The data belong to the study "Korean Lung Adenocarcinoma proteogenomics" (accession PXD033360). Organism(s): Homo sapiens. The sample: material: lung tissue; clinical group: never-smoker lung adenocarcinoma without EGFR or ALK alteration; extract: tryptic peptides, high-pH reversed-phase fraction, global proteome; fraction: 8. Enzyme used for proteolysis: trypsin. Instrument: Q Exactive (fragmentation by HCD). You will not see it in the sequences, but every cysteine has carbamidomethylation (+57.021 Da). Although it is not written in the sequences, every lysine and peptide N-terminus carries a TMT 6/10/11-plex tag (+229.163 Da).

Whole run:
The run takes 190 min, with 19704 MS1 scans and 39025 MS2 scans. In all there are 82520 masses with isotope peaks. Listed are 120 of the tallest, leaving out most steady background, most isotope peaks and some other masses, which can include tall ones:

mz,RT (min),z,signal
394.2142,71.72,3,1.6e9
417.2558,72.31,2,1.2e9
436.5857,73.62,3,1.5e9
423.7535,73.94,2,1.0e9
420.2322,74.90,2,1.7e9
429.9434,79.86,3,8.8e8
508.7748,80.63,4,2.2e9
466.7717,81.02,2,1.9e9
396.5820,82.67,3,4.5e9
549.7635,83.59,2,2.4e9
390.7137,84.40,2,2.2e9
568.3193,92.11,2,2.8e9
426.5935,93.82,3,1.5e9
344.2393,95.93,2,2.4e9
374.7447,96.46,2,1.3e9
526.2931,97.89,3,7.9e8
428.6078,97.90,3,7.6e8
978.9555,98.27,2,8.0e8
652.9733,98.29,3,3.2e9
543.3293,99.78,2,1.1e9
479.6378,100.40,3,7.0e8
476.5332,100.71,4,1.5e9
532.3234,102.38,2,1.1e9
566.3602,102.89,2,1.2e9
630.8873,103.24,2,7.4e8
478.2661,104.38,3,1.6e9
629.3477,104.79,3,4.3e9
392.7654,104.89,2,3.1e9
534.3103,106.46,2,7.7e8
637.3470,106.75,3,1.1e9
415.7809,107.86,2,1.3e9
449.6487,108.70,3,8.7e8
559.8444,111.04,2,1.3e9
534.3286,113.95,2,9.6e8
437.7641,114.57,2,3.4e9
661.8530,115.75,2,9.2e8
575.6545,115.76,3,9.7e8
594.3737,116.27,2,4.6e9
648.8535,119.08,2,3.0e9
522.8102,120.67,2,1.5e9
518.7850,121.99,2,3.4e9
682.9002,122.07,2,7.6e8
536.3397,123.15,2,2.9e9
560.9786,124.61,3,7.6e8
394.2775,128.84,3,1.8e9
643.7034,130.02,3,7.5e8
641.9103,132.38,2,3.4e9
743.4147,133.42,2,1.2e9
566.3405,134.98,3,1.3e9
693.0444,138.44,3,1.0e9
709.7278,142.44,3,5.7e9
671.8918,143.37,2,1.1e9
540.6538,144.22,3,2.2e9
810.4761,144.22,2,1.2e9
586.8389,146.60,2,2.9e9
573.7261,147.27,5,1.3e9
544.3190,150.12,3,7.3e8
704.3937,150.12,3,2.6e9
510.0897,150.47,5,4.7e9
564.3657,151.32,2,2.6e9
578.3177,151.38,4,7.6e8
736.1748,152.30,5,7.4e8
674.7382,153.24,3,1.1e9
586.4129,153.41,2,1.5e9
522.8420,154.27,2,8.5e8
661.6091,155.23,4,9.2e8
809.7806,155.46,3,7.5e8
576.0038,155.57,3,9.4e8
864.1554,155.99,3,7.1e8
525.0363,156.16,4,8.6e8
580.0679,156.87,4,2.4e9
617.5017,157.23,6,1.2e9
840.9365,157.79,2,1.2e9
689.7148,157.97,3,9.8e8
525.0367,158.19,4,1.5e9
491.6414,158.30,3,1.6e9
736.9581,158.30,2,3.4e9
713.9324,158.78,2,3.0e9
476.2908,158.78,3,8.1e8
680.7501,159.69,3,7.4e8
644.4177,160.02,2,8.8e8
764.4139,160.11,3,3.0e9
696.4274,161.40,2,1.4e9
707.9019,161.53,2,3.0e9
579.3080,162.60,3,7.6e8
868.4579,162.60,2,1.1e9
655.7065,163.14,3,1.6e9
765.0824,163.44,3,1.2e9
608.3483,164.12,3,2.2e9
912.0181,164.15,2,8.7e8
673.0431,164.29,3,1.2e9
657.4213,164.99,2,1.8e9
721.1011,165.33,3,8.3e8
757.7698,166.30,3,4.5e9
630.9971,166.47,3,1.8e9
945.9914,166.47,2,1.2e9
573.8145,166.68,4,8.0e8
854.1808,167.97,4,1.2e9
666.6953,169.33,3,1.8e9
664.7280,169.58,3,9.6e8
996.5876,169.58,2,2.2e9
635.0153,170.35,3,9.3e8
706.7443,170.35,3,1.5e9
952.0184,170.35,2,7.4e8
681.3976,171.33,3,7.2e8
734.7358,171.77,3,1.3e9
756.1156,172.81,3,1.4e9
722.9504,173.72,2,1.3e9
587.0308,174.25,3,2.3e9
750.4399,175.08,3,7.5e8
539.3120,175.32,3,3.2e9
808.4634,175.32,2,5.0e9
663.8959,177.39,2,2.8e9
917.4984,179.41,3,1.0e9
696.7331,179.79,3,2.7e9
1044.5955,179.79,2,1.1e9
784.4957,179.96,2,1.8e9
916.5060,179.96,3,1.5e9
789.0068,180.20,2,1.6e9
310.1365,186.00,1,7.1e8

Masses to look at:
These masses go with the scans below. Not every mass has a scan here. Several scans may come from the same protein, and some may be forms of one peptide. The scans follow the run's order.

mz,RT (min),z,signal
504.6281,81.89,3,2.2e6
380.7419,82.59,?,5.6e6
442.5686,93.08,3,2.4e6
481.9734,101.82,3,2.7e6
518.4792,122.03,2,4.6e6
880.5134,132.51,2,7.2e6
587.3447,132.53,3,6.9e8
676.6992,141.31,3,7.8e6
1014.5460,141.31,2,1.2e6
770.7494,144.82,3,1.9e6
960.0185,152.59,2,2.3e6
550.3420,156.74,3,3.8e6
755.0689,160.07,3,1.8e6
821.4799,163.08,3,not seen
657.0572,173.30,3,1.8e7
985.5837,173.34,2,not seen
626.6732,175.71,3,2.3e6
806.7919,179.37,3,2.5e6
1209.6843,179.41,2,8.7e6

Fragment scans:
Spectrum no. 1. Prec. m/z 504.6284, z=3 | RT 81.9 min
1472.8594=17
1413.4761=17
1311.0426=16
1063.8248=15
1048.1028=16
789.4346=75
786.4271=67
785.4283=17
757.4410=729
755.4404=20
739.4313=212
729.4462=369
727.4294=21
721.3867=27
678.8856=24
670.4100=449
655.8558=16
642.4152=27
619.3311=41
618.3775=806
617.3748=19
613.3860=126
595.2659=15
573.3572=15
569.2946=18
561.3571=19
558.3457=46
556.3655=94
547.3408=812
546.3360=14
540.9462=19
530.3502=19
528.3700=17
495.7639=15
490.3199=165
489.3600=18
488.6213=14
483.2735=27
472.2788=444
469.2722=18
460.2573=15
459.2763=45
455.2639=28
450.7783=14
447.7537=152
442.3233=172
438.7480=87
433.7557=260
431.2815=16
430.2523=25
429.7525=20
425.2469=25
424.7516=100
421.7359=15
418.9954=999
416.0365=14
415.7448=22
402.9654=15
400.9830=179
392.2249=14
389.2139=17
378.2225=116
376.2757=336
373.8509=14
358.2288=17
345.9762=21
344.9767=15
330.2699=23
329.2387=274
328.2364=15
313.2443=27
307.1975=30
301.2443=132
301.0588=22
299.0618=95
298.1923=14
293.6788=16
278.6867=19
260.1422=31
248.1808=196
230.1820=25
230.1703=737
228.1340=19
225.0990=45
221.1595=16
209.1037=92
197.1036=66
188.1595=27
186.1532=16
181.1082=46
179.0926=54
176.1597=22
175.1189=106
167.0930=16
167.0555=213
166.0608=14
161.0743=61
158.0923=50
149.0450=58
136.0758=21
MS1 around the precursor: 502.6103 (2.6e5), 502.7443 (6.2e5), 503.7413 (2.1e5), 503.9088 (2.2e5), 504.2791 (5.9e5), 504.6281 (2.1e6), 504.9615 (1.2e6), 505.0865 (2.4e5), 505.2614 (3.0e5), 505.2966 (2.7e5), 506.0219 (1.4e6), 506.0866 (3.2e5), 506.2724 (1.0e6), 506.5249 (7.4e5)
First choice: VINGGSHAGNK
Certainty: confident, 99%
Fragment matches:
181.1082  int. HA-CO
197.1036  int. SH-CO
209.1037  int. HA
225.0990  int. SH
228.1340  int. IN
230.1703  intact tag
301.2443  a1
329.2387  b1
376.2757  y1
378.2225  y5++
421.7359  y6++
438.7480  b7-H2O++
442.3233  b2
447.7537  b7++
483.2735  b8++
490.3199  y2
528.3700  a3
547.3408  y3
556.3655  b3
613.3860  b4
618.3775  y4
642.4152  a5
670.4100  b5
729.4462  a6
739.4313  b6-H2O
755.4404  y5
757.4410  b6

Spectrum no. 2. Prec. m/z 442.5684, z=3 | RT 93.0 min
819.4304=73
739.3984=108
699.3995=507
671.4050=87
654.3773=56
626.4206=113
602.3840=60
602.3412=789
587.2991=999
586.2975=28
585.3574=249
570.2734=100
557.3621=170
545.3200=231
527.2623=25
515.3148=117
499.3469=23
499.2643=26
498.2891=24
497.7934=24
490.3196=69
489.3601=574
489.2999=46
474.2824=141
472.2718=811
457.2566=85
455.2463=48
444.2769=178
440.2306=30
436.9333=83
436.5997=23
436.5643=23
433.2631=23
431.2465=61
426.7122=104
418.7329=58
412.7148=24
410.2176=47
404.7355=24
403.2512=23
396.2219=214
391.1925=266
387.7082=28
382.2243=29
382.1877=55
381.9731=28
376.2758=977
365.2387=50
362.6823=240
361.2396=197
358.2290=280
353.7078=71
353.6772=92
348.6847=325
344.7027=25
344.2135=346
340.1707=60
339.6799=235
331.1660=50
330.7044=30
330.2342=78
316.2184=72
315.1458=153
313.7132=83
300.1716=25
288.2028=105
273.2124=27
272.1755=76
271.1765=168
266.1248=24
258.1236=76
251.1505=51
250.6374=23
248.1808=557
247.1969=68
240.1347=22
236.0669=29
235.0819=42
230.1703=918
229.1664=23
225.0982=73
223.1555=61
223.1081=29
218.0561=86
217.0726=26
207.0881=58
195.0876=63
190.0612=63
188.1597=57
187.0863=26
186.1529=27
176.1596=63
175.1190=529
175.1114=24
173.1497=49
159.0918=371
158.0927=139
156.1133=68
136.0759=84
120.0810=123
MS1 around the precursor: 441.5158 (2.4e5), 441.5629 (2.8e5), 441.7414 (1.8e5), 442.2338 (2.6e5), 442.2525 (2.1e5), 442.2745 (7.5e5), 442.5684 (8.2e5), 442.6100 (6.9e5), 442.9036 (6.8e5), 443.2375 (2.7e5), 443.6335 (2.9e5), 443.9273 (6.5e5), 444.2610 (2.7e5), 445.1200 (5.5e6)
First choice: NQDHGAWLR
Certainty: confident, 99%
Fragment matches:
158.0927  y1-NH3
159.0918  immonium W
175.1190  y1
195.0876  int. HG
230.1703  intact tag
258.1236  int. AW
266.1248  int. HGA
271.1765  y2-NH3
272.1755  int. WL-CO
288.2028  y2
300.1716  int. WL
315.1458  int. GAW
316.2184  a1
344.2135  b1
353.6772  b4-H2O++
362.6823  b4++
382.1877  b5-H2O++
391.1925  b5++
426.7122  b6++
436.5643  parent-H2O+++
444.2769  a2
455.2463  b2-NH3
457.2566  y3-NH3
472.2718  b2
474.2824  y3
545.3200  y4
570.2734  b3-NH3
587.2991  b3
602.3412  y5
739.3984  y6

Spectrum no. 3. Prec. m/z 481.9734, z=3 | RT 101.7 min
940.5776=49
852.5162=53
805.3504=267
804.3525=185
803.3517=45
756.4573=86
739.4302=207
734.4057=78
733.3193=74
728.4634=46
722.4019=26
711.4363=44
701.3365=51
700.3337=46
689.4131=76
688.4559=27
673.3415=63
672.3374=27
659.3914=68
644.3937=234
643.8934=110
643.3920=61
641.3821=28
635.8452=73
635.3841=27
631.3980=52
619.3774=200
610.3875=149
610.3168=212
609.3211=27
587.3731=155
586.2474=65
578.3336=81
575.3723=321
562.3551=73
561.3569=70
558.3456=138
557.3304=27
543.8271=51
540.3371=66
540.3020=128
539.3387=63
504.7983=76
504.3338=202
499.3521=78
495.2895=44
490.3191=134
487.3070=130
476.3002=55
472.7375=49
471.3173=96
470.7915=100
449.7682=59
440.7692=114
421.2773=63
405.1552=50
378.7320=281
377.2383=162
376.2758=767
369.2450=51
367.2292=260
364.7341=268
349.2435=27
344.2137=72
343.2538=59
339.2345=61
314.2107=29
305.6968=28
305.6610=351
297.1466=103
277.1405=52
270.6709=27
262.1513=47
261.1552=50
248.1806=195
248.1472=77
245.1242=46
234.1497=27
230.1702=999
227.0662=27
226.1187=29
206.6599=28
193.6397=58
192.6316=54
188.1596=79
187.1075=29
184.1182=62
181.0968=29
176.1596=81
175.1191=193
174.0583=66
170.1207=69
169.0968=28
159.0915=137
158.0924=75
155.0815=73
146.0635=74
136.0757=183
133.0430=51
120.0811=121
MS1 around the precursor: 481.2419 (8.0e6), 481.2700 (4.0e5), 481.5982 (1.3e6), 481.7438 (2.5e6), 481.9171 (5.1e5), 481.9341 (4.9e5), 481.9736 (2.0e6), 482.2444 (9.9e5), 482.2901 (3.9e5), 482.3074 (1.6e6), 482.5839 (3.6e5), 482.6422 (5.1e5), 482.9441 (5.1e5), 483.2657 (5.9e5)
First choice: RLQEIAQK
Certainty: confident, 99%
Fragment matches:
193.6397  b1++
230.1702  intact tag
305.6968  b3-NH3++
314.2107  b3++
376.2758  y1
378.7320  b4++
470.7915  b6++
476.3002  parent-NH3+++
487.3070  y2-NH3
499.3521  b2
504.3338  y2
558.3456  y3-NH3
575.3723  y3
610.3875  b3-NH3
688.4559  y4
728.4634  a4
739.4302  b4-NH3
756.4573  b4
852.5162  b5-NH3
940.5776  b6

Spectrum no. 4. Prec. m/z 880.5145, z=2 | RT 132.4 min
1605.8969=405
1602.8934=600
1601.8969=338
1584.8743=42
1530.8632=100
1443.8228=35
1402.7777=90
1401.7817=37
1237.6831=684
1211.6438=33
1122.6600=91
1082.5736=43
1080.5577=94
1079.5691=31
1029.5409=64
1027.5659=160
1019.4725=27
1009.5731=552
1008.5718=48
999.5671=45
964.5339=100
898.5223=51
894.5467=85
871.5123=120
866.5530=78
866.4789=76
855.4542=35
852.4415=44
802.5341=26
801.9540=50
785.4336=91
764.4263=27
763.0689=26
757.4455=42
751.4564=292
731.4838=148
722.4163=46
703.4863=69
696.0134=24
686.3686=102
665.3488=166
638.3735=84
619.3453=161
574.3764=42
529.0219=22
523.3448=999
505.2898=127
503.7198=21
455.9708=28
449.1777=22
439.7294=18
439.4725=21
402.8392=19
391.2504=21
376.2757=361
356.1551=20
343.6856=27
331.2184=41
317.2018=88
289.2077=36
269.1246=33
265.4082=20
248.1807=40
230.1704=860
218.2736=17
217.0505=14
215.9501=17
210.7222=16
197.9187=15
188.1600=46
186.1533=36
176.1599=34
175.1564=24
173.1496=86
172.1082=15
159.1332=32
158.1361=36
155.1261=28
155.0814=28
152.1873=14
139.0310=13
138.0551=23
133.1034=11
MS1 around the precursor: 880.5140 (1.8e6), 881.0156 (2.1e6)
First choice: SGKYDLDFK
Certainty: confident, 99%
Fragment matches:
230.1704  intact tag
289.2077  a1
317.2018  b1
376.2757  y1
505.2898  b5++
523.3448  y2
619.3453  b7++
638.3735  y3
703.4863  a3
722.4163  y8++
731.4838  b3
751.4564  y4
866.4789  y5
866.5530  a4
871.5123  parent-H2O++
894.5467  b4
1009.5731  b5
1029.5409  y6
1122.6600  b6
1237.6831  b7
1443.8228  y8

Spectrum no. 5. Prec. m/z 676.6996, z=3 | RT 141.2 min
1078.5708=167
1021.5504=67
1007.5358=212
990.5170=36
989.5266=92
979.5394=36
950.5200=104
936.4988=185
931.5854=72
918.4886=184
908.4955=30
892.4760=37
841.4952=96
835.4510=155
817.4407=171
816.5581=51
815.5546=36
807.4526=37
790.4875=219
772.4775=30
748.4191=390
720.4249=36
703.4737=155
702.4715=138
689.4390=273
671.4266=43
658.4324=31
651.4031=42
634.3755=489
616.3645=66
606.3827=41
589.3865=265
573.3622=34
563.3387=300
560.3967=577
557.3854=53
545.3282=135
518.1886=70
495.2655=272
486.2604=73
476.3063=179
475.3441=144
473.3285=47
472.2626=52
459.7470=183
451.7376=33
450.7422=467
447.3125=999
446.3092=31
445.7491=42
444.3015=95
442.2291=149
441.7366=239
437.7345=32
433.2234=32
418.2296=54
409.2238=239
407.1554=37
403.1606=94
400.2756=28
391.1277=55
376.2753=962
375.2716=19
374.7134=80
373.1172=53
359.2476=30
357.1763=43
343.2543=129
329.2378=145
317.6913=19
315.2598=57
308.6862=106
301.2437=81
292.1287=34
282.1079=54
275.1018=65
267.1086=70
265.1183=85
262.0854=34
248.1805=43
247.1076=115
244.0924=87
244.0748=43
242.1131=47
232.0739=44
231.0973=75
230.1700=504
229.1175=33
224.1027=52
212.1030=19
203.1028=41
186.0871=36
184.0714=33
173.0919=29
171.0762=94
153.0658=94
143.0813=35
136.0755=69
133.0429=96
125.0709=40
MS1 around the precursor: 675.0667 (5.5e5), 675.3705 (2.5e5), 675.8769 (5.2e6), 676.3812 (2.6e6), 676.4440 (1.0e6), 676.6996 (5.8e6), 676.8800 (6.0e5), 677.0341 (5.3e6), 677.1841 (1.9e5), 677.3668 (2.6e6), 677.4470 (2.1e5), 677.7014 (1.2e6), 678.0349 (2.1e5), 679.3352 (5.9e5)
First choice: VFSANSTAACTELAK
Certainty: confident, 99%
Fragment matches:
133.0429  immonium C(cam)
143.0813  int. AA
173.0919  int. TA
186.0871  int. AN
203.1028  int. TE-CO
230.1700  intact tag
231.0973  int. TE
232.0739  int. AC
244.0748  int. CT-H2O
262.0854  int. CT
301.2437  a1
329.2378  b1
359.2476  y1-NH3
373.1172  int. CTE-H2O
376.2753  y1
391.1277  int. CTE
447.3125  y2
476.3063  b2
545.3282  b3-H2O
560.3967  y3
563.3387  b3
606.3827  a4
616.3645  b4-H2O
634.3755  b4
671.4266  y4-H2O
689.4390  y4
720.4249  a5
748.4191  b5
772.4775  y5-H2O
790.4875  y5
807.4526  a6
817.4407  b6-H2O
835.4510  b6
918.4886  b7-H2O
936.4988  b7
950.5200  y6
979.5394  a8
989.5266  b8-H2O
990.5170  b8-NH3
1007.5358  b8
1021.5504  y7
1078.5708  b9

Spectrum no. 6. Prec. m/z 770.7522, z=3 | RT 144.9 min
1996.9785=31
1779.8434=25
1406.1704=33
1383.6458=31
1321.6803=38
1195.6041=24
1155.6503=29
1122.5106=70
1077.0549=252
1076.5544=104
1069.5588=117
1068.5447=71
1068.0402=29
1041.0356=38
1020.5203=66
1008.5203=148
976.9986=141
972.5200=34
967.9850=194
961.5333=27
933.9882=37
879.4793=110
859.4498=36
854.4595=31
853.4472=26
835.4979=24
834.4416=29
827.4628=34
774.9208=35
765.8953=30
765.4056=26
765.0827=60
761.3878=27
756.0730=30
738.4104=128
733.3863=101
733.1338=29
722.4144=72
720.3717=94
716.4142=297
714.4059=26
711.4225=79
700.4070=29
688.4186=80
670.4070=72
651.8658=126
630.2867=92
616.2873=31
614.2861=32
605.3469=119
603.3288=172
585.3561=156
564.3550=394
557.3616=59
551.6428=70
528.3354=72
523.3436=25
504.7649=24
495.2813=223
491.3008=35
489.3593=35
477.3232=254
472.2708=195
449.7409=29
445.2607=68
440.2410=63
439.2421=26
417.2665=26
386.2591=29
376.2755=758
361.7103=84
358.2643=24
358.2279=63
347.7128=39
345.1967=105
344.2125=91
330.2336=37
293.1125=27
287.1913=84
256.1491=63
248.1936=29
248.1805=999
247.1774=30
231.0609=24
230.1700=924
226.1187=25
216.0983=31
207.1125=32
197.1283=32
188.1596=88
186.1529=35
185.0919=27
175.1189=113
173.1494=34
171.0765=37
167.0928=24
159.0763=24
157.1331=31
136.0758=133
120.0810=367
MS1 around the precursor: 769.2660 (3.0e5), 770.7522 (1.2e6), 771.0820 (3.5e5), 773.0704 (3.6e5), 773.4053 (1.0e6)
First choice: GASTGIYEALELRDNDK
Certainty: confident, 99%
Fragment matches:
136.0758  immonium Y
230.1700  intact tag
287.1913  b1
330.2336  a2
358.2279  b2
358.2643  y1-H2O
376.2755  y1
417.2665  a3
445.2607  b3
491.3008  y2
495.2813  y6++
603.3288  b5
605.3469  y3
651.8658  y9++
688.4186  a6
716.4142  b6
720.3717  y4
853.4472  b14++
854.4595  y12++
859.4498  y5-NH3
879.4793  b7
967.9850  b16++
1008.5203  b8
1321.6803  b11

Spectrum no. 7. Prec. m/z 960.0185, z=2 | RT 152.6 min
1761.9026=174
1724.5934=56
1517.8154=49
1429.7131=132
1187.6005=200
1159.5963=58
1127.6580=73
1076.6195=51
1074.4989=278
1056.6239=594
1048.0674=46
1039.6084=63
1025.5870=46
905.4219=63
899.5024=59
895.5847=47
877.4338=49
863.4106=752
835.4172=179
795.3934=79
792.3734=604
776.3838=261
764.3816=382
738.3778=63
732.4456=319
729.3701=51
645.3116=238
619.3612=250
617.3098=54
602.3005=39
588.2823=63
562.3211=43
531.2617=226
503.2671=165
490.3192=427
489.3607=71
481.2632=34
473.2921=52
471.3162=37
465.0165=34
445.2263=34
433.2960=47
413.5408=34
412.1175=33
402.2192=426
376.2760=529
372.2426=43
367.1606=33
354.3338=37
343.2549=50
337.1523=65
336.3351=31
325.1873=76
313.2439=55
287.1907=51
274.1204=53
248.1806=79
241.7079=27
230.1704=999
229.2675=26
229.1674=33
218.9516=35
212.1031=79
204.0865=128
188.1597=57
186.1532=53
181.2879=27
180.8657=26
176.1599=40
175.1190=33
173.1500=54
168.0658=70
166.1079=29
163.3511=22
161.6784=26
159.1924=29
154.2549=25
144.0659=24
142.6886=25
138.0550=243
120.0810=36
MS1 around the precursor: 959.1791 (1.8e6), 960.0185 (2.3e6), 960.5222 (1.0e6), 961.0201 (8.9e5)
First choice: GDEGGFAPNILENK
Certainty: confident, 99%
Fragment matches:
120.0810  immonium F
212.1031  int. PN
230.1704  intact tag
287.1907  b1
325.1873  int. PNI
376.2760  y1
402.2192  b2
473.2921  y2-NH3
490.3192  y2
503.2671  a3
531.2617  b3
588.2823  b4
619.3612  y3
732.4456  y4
764.3816  a6
792.3734  b6
835.4172  a7
863.4106  b7
1039.6084  y7-NH3
1056.6239  y7
1074.4989  b9
1127.6580  y8
1159.5963  a10
1187.6005  b10
1429.7131  b12
1517.8154  y12

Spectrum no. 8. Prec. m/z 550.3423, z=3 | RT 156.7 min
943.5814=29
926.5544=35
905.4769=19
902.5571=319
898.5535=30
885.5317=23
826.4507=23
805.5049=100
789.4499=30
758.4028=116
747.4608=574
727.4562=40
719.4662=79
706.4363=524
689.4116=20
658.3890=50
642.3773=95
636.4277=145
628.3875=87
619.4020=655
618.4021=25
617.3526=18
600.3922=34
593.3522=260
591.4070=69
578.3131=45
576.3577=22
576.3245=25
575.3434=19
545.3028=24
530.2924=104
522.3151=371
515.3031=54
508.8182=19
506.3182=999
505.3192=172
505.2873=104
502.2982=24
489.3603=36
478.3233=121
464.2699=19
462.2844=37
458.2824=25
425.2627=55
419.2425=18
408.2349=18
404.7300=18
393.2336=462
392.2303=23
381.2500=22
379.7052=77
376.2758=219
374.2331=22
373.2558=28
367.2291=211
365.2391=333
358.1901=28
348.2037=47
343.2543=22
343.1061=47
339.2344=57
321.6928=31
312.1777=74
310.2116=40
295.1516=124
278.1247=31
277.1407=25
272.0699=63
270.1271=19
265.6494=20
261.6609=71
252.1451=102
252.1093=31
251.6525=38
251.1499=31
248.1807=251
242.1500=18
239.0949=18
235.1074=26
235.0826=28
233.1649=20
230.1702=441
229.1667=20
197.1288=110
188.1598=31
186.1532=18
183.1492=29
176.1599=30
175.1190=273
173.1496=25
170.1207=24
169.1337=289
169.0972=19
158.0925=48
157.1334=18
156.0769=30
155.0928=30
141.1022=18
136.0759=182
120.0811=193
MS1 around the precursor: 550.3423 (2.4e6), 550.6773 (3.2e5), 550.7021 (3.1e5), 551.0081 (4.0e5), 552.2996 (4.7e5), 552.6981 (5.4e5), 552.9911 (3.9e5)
First choice: YLLQPVLAPLHR
Certainty: confident, 99%
Fragment matches:
136.0759  immonium Y
141.1022  int. AP-CO
158.0925  y1-NH3
169.0972  int. AP
169.1337  int. PV-CO
175.1190  y1
197.1288  int. PV
230.1702  intact tag
242.1500  int. LQ
251.1499  int. LH
261.6609  y4++
295.1516  y2-NH3
310.2116  int. PVL
312.1777  y2
348.2037  int. PLH
365.2391  a1
381.2500  int. PVLA
393.2336  b1
408.2349  y3-NH3
419.2425  int. APLH
425.2627  y3
478.3233  a2
505.2873  y4-NH3
506.3182  b2
522.3151  y4
576.3245  y5-NH3
591.4070  a3
593.3522  y5
619.4020  b3
689.4116  y6-NH3
706.4363  y6
719.4662  a4
747.4608  b4
805.5049  y7
885.5317  y8-NH3
902.5571  y8
926.5544  b6-NH3
943.5814  b6

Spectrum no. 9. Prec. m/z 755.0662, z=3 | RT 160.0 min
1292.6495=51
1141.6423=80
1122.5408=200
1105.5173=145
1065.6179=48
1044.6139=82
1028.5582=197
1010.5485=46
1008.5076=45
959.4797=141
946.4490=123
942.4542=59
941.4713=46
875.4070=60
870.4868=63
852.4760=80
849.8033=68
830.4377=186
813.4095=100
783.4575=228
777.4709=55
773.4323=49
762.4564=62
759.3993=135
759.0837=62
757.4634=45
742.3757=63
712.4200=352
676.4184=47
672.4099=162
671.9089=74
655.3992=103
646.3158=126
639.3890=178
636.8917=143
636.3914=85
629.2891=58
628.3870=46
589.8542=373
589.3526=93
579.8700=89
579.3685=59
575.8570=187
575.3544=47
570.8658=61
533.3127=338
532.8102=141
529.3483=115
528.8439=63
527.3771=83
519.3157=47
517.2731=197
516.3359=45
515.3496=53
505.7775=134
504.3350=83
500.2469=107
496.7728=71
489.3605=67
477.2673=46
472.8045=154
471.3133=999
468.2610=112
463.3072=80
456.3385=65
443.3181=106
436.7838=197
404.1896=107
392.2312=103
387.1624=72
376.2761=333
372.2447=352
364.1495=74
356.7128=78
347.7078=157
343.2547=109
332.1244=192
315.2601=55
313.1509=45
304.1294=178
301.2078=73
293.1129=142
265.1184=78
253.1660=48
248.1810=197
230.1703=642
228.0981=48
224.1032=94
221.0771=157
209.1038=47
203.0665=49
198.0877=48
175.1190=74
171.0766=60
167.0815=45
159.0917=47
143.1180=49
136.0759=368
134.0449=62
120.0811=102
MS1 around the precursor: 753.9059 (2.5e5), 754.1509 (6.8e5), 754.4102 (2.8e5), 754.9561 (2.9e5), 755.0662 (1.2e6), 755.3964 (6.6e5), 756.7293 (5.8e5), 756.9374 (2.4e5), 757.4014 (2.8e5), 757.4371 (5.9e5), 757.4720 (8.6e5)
First choice: AAVPSGASTGIYEALELRDN
Certainty: confident, 99%
Fragment matches:
136.0759  immonium Y
230.1703  intact tag
301.2078  b1
313.1509  int. PSGA
364.1495  int. YEA
372.2447  b2
387.1624  y3-NH3
404.1896  y3
443.3181  a3
471.3133  b3
500.2469  y4-NH3
517.2731  y4
629.2891  y5-NH3
646.3158  y5
655.3992  b5
712.4200  b6
742.3757  y6-NH3
759.3993  y6
783.4575  b7
813.4095  y7-NH3
830.4377  y7
852.4760  b8-H2O
870.4868  b8
941.4713  y8-H2O
942.4542  y8-NH3
959.4797  y8
1010.5485  b10-H2O
1028.5582  b10
1105.5173  y9-NH3
1122.5408  y9
1141.6423  b11
1292.6495  y11

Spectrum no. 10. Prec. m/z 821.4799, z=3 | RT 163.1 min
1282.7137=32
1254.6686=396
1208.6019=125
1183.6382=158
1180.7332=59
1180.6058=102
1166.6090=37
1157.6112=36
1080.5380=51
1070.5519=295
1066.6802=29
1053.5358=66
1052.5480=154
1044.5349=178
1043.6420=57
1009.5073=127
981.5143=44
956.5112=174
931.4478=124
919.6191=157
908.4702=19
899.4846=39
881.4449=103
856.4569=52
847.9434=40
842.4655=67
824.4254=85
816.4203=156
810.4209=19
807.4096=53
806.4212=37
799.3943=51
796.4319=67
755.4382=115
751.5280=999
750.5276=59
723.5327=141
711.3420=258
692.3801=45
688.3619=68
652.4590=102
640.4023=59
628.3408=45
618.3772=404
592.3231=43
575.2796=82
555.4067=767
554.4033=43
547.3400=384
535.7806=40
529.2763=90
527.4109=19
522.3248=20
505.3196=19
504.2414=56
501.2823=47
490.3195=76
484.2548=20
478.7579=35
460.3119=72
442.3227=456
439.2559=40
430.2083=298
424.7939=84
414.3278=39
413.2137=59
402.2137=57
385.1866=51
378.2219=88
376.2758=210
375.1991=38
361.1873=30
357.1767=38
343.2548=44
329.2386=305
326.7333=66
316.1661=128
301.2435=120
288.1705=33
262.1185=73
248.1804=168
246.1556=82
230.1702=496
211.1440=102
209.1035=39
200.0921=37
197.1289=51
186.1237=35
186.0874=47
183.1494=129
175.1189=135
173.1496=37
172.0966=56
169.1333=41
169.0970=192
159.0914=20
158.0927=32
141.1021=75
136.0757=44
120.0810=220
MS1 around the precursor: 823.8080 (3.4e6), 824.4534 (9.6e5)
Against scan 1, this peptide measures about 950.55 Da heavier. Shared peaks include scan 1's b1, b2, y1, y2, y3, y4, y5 and y5++.
First choice: VILPVPAFNVINGGSHAGNK
Certainty: confident, 99%
Fragment matches:
120.0810  immonium F
141.1021  int. PA-CO
169.0970  int. PA
169.1333  int. PV-CO
183.1494  int. LP-CO
197.1289  int. PV
209.1035  int. HA
211.1440  int. LP
230.1702  intact tag
262.1185  int. FN
301.2435  a1
316.1661  int. PAF
329.2386  b1
361.1873  int. FNV
376.2758  y1
378.2219  y5++
414.3278  a2
430.2083  int. PAFN
442.3227  b2
478.7579  y8++
490.3195  y2
527.4109  a3
529.2763  int. PAFNV
535.7806  y9++
547.3400  y3
555.4067  b3
592.3231  y10++
618.3772  y4
652.4590  b4
723.5327  a5
751.5280  b5
755.4382  y5
842.4655  y6
847.9434  y15-NH3++
856.4569  y15++
899.4846  y7
919.6191  b7
956.5112  y8
1052.5480  y9-H2O
1053.5358  y9-NH3
1066.6802  b8
1070.5519  y9
1166.6090  y10-NH3
1180.7332  b9
1183.6382  y10
1282.7137  y11

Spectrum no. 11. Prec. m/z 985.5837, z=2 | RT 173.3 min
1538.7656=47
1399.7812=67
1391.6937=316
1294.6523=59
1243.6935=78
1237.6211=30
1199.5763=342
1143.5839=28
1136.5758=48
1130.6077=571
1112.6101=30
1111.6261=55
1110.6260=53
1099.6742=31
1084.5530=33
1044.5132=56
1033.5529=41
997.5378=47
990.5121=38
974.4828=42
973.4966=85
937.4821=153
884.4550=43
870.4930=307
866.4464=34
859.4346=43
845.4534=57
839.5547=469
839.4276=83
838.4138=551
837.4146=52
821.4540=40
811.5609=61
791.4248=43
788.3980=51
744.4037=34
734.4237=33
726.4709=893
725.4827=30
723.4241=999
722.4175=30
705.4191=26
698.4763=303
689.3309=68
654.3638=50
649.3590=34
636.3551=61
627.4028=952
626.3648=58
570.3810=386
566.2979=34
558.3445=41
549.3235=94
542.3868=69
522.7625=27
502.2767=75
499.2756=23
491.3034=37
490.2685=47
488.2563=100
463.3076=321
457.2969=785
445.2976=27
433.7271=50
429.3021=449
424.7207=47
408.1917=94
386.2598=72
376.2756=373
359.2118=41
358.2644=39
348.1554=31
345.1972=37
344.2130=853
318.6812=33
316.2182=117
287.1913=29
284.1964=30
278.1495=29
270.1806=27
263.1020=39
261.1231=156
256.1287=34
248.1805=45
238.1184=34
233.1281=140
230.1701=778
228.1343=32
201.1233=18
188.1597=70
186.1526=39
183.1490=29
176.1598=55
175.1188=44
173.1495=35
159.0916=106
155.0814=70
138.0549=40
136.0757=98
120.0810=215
First choice: NIIGVIPYFPYSK with an M+1 precursor
Certainty: confident, 99%
Fragment matches:
120.0810  immonium F
136.0757  immonium Y
230.1701  intact tag
233.1281  int. PY-CO
261.1231  int. PY
270.1806  int. IGV
284.1964  int. IIG
316.2182  a1
344.2130  b1
348.1554  int. PYS
358.2644  y1-H2O
376.2756  y1
408.1917  int. PYF
429.3021  a2
445.2976  y2-H2O
457.2969  b2
463.3076  y2
542.3868  a3
570.3810  b3
626.3648  y3
627.4028  b4
698.4763  a5
705.4191  y4-H2O
723.4241  y4
726.4709  b5
811.5609  a6
839.5547  b6
870.4930  y5
1033.5529  y6
1099.6742  b8
1130.6077  y7
1243.6935  y8
1399.7812  y10

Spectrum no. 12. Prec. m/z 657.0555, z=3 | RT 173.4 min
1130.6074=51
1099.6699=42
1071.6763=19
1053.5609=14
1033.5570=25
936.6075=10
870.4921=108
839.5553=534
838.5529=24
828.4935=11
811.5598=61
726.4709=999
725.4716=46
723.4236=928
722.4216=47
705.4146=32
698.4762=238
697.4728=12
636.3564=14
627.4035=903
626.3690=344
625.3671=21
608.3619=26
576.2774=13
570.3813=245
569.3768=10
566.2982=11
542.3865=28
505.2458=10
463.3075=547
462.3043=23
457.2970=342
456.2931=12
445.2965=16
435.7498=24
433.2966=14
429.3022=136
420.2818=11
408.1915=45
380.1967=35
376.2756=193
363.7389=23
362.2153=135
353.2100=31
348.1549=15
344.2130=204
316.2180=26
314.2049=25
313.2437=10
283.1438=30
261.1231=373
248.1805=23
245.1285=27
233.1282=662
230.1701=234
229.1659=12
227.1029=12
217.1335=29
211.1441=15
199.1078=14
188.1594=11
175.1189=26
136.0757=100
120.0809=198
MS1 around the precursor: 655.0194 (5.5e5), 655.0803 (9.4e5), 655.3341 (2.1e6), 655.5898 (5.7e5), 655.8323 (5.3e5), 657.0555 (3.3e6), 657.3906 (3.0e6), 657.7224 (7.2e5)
First choice: NIIGVIPYFPYSK
Certainty: confident, 99%
Fragment matches:
120.0809  immonium F
136.0757  immonium Y
211.1441  int. IP
217.1335  int. FP-CO
230.1701  intact tag
233.1282  int. PY-CO
245.1285  int. FP
261.1231  int. PY
316.2180  a1
344.2130  b1
348.1549  int. PYS
353.2100  y4-H2O++
362.2153  y4++
376.2756  y1
408.1915  int. PYF
429.3022  a2
435.7498  y5++
445.2965  y2-H2O
457.2970  b2
463.3075  y2
505.2458  int. PYFP
542.3865  a3
570.3813  b3
608.3619  y3-H2O
626.3690  y3
627.4035  b4
698.4762  a5
705.4146  y4-H2O
723.4236  y4
726.4709  b5
811.5598  a6
839.5553  b6
870.4921  y5
936.6075  b7
1033.5570  y6
1071.6763  a8
1099.6699  b8
1130.6074  y7

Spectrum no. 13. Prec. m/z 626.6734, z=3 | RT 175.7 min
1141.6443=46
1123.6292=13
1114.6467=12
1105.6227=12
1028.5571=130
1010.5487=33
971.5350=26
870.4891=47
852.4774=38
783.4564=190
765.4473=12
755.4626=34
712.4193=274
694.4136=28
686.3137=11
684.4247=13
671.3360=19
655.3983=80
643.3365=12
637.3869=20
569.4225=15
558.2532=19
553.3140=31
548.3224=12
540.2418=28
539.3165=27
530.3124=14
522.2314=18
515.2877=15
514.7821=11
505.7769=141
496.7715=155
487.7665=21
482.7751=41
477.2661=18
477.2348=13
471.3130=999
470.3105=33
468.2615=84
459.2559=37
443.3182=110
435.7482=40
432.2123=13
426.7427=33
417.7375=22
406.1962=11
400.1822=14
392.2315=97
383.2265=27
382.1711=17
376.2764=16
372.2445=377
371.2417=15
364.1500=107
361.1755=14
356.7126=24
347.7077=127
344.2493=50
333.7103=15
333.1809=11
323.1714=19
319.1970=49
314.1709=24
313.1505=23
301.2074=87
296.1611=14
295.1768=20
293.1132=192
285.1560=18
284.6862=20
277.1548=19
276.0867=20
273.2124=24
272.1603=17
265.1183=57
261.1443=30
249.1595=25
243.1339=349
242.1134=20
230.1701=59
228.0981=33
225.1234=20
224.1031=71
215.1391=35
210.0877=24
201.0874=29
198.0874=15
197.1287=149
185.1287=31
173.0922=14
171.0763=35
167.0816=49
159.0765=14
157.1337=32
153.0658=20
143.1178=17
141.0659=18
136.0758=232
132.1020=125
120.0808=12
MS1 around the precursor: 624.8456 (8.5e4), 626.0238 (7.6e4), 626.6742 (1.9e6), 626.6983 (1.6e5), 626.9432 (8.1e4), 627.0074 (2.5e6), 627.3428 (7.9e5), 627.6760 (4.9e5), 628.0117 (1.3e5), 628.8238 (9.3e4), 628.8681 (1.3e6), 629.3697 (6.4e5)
Against scan 9, this peptide measures about 385.18 Da lighter. The peaks in common include scan 9's b2, b3, b5, b6, b7, b8, b10 and b11. Moved by the same mass: that scan's y5 to 261.1443 (y2 here).
First choice: AAVPSGASTGIYEALEL
Certainty: confident, 99%
Fragment matches:
132.1020  y1
136.0758  immonium Y
141.0659  int. AS-H2O
157.1337  int. AL-CO
159.0765  int. AS
173.0922  int. EA-CO
185.1287  int. AL
197.1287  int. VP
201.0874  int. EA
224.1031  int. PSG-H2O
230.1701  intact tag
242.1134  int. PSG
243.1339  y2-H2O
249.1595  int. IY-CO
261.1443  y2
265.1183  int. YE-CO
272.1603  int. TGI
273.2124  a1
277.1548  int. IY
293.1132  int. YE
296.1611  int. EAL-H2O
301.2074  b1
313.1505  int. PSGA
314.1709  int. EAL
344.2493  a2
364.1500  int. YEA
372.2445  b2
400.1822  int. PSGAS
406.1962  int. IYE
443.3182  a3
471.3130  b3
477.2348  int. IYEA
637.3869  b5-H2O
655.3983  b5
684.4247  a6
694.4136  b6-H2O
712.4193  b6
755.4626  a7
765.4473  b7-H2O
783.4564  b7
852.4774  b8-H2O
870.4891  b8
971.5350  b9
1010.5487  b10-H2O
1028.5571  b10
1123.6292  b11-H2O
1141.6443  b11

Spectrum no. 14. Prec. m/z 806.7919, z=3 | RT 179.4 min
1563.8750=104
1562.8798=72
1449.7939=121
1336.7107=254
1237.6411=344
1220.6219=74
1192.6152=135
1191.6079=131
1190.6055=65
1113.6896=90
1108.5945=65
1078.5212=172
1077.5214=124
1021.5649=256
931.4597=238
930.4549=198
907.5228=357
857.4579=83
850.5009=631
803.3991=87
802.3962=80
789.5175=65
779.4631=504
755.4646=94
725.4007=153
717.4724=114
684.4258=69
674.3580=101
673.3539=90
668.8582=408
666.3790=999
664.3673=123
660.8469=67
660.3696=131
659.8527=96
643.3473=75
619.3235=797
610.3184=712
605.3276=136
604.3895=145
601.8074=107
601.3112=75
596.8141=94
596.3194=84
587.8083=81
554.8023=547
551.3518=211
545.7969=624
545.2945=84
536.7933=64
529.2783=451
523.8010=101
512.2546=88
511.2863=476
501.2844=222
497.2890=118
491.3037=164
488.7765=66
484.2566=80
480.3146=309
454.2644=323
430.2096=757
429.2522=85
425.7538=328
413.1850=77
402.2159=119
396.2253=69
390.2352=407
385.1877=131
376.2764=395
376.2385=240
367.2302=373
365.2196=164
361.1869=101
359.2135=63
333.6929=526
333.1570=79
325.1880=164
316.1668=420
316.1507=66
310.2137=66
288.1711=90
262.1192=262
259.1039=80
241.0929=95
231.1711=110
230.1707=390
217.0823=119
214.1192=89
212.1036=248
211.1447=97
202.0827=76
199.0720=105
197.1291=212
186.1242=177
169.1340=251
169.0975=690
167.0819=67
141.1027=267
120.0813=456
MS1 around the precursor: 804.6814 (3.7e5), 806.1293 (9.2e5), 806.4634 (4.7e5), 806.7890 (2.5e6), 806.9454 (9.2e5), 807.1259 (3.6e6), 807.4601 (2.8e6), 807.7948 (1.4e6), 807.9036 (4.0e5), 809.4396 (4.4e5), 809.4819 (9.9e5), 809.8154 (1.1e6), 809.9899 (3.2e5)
First choice: HIADLAGNSEVILPVPAFNVI
Certainty: confident, 99%
Fragment matches:
120.0813  immonium F
141.1027  int. PA-CO
169.0975  int. PA
169.1340  int. PV-CO
186.1242  int. NV-CO
197.1291  int. PV
199.0720  int. SE-H2O
202.0827  int. NS
211.1447  int. LP
214.1192  int. NV
217.0823  int. SE
230.1707  intact tag
231.1711  y2
241.0929  int. GNS-H2O
259.1039  int. GNS
262.1192  int. FN
310.2137  int. LPV
316.1507  int. SEV
316.1668  int. PAF
333.1570  int. AFN
333.6929  b4++
361.1869  int. FNV
365.2196  int. PVPA
367.2302  b1
390.2352  b5++
425.7538  b6++
430.2096  int. PAFN
454.2644  b7++
480.3146  b2
511.2863  b8++
529.2783  int. PAFNV
545.7969  b9-H2O++
551.3518  b3
554.8023  b9++
610.3184  b10-H2O++
619.3235  b10++
643.3473  y6-NH3
659.8527  b11-H2O++
660.3696  y6
666.3790  b4
668.8582  b11++
725.4007  b12++
779.4631  b5
850.5009  b6
907.5228  b7
1021.5649  b8
1108.5945  b9
1220.6219  b10-NH3
1237.6411  b10
1336.7107  b11
1449.7939  b12
1562.8798  b13
1563.8750  b13 M+1

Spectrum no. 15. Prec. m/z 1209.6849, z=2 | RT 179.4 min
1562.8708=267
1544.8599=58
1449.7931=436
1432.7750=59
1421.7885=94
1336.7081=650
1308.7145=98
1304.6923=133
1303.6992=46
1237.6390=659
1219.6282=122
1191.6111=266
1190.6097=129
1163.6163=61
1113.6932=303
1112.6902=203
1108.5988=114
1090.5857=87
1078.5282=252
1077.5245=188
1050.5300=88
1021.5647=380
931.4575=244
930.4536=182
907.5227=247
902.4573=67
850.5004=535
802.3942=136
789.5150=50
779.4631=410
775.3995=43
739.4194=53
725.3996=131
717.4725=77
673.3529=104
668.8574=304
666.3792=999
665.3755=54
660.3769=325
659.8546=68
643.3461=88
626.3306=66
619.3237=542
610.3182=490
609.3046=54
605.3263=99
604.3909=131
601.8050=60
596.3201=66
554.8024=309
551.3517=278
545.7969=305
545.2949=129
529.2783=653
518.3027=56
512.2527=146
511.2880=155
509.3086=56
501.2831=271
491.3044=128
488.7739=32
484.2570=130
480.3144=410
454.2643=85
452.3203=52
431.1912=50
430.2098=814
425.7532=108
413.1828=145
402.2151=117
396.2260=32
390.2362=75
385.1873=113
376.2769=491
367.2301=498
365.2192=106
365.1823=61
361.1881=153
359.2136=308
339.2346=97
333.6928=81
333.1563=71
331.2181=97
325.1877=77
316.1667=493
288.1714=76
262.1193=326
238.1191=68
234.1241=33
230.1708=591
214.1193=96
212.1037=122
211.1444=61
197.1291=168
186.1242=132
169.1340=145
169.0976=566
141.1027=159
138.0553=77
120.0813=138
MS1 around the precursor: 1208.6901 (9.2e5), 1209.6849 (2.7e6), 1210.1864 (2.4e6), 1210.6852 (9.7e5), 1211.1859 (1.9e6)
Same neutral mass as scan 14, in a different charge state and at about the same time. The peaks in common include scan 14's b10, b10++, b11, b11++, b12, b12++, b13 and y6.
First choice: HIADLAGNSEVILPVPAFNVI
Certainty: confident, 99%
Fragment matches:
120.0813  immonium F
141.1027  int. PA-CO
169.0976  int. PA
169.1340  int. PV-CO
186.1242  int. NV-CO
197.1291  int. PV
211.1444  int. LP
214.1193  int. NV
230.1708  intact tag
234.1241  int. FN-CO
262.1193  int. FN
316.1667  int. PAF
333.1563  int. AFN
339.2346  a1
361.1881  int. FNV
365.2192  int. PVPA
367.2301  b1
430.2098  int. PAFN
452.3203  a2
480.3144  b2
529.2783  int. PAFNV
551.3517  b3
610.3182  b10-H2O++
619.3237  b10++
626.3306  int. PVPAFN
643.3461  y6-NH3
659.8546  b11-H2O++
660.3769  y6
666.3792  b4
668.8574  b11++
725.3996  b12++
779.4631  b5
850.5004  b6
907.5227  b7
1021.5647  b8
1090.5857  b9-H2O
1108.5988  b9
1219.6282  b10-H2O
1237.6390  b10
1308.7145  a11
1336.7081  b11
1432.7750  b12-NH3
1449.7931  b12
1544.8599  b13-H2O
1562.8708  b13

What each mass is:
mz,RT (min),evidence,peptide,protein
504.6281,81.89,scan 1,VINGGSHAGNK,ENO1 (or a close relative)
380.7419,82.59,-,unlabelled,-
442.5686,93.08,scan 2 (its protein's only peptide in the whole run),NQDHGAWLR,CEMIP (rests on one peptide)
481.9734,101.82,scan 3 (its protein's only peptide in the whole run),RLQEIAQK,POP1 (rests on one peptide)
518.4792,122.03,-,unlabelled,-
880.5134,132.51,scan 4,SGKYDLDFK,ENO1
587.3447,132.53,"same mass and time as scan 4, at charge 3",SGKYDLDFK,ENO1
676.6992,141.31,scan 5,VFSANSTAACTELAK,PRPSAP1
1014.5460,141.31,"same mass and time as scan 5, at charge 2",VFSANSTAACTELAK,PRPSAP1
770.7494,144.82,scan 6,GASTGIYEALELRDNDK,ENO1
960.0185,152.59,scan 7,GDEGGFAPNILENK,ENO1
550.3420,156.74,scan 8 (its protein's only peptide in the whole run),YLLQPVLAPLHR,TANGO6 (rests on one peptide)
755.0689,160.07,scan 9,AAVPSGASTGIYEALELRDN,ENO1
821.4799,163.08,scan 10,VILPVPAFNVINGGSHAGNK,ENO1
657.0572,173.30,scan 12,NIIGVIPYFPYSK,PRPSAP1
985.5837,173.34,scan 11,NIIGVIPYFPYSK with an M+1 precursor,PRPSAP1
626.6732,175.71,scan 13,AAVPSGASTGIYEALEL,ENO1 (or a close relative)
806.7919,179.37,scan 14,HIADLAGNSEVILPVPAFNVI,ENO1
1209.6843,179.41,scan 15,HIADLAGNSEVILPVPAFNVI,ENO1

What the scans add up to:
- Scans 1, 4, 6, 7, 9, 10, 13, 14 and 15: 8 peptides of Alpha-enolase (ENO1, P06733). These scans cover residues 33-54, 133-162, 208-221 and 254-262 of its 434 residues. 2 of the peptides could also come from a close relative.
- Scans 5, 11 and 12: 2 peptides of Phosphoribosyl pyrophosphate synthase-associated protein 1 (PRPSAP1, Q14558). These scans cover residues 10-24 and 91-103 of its 356 residues.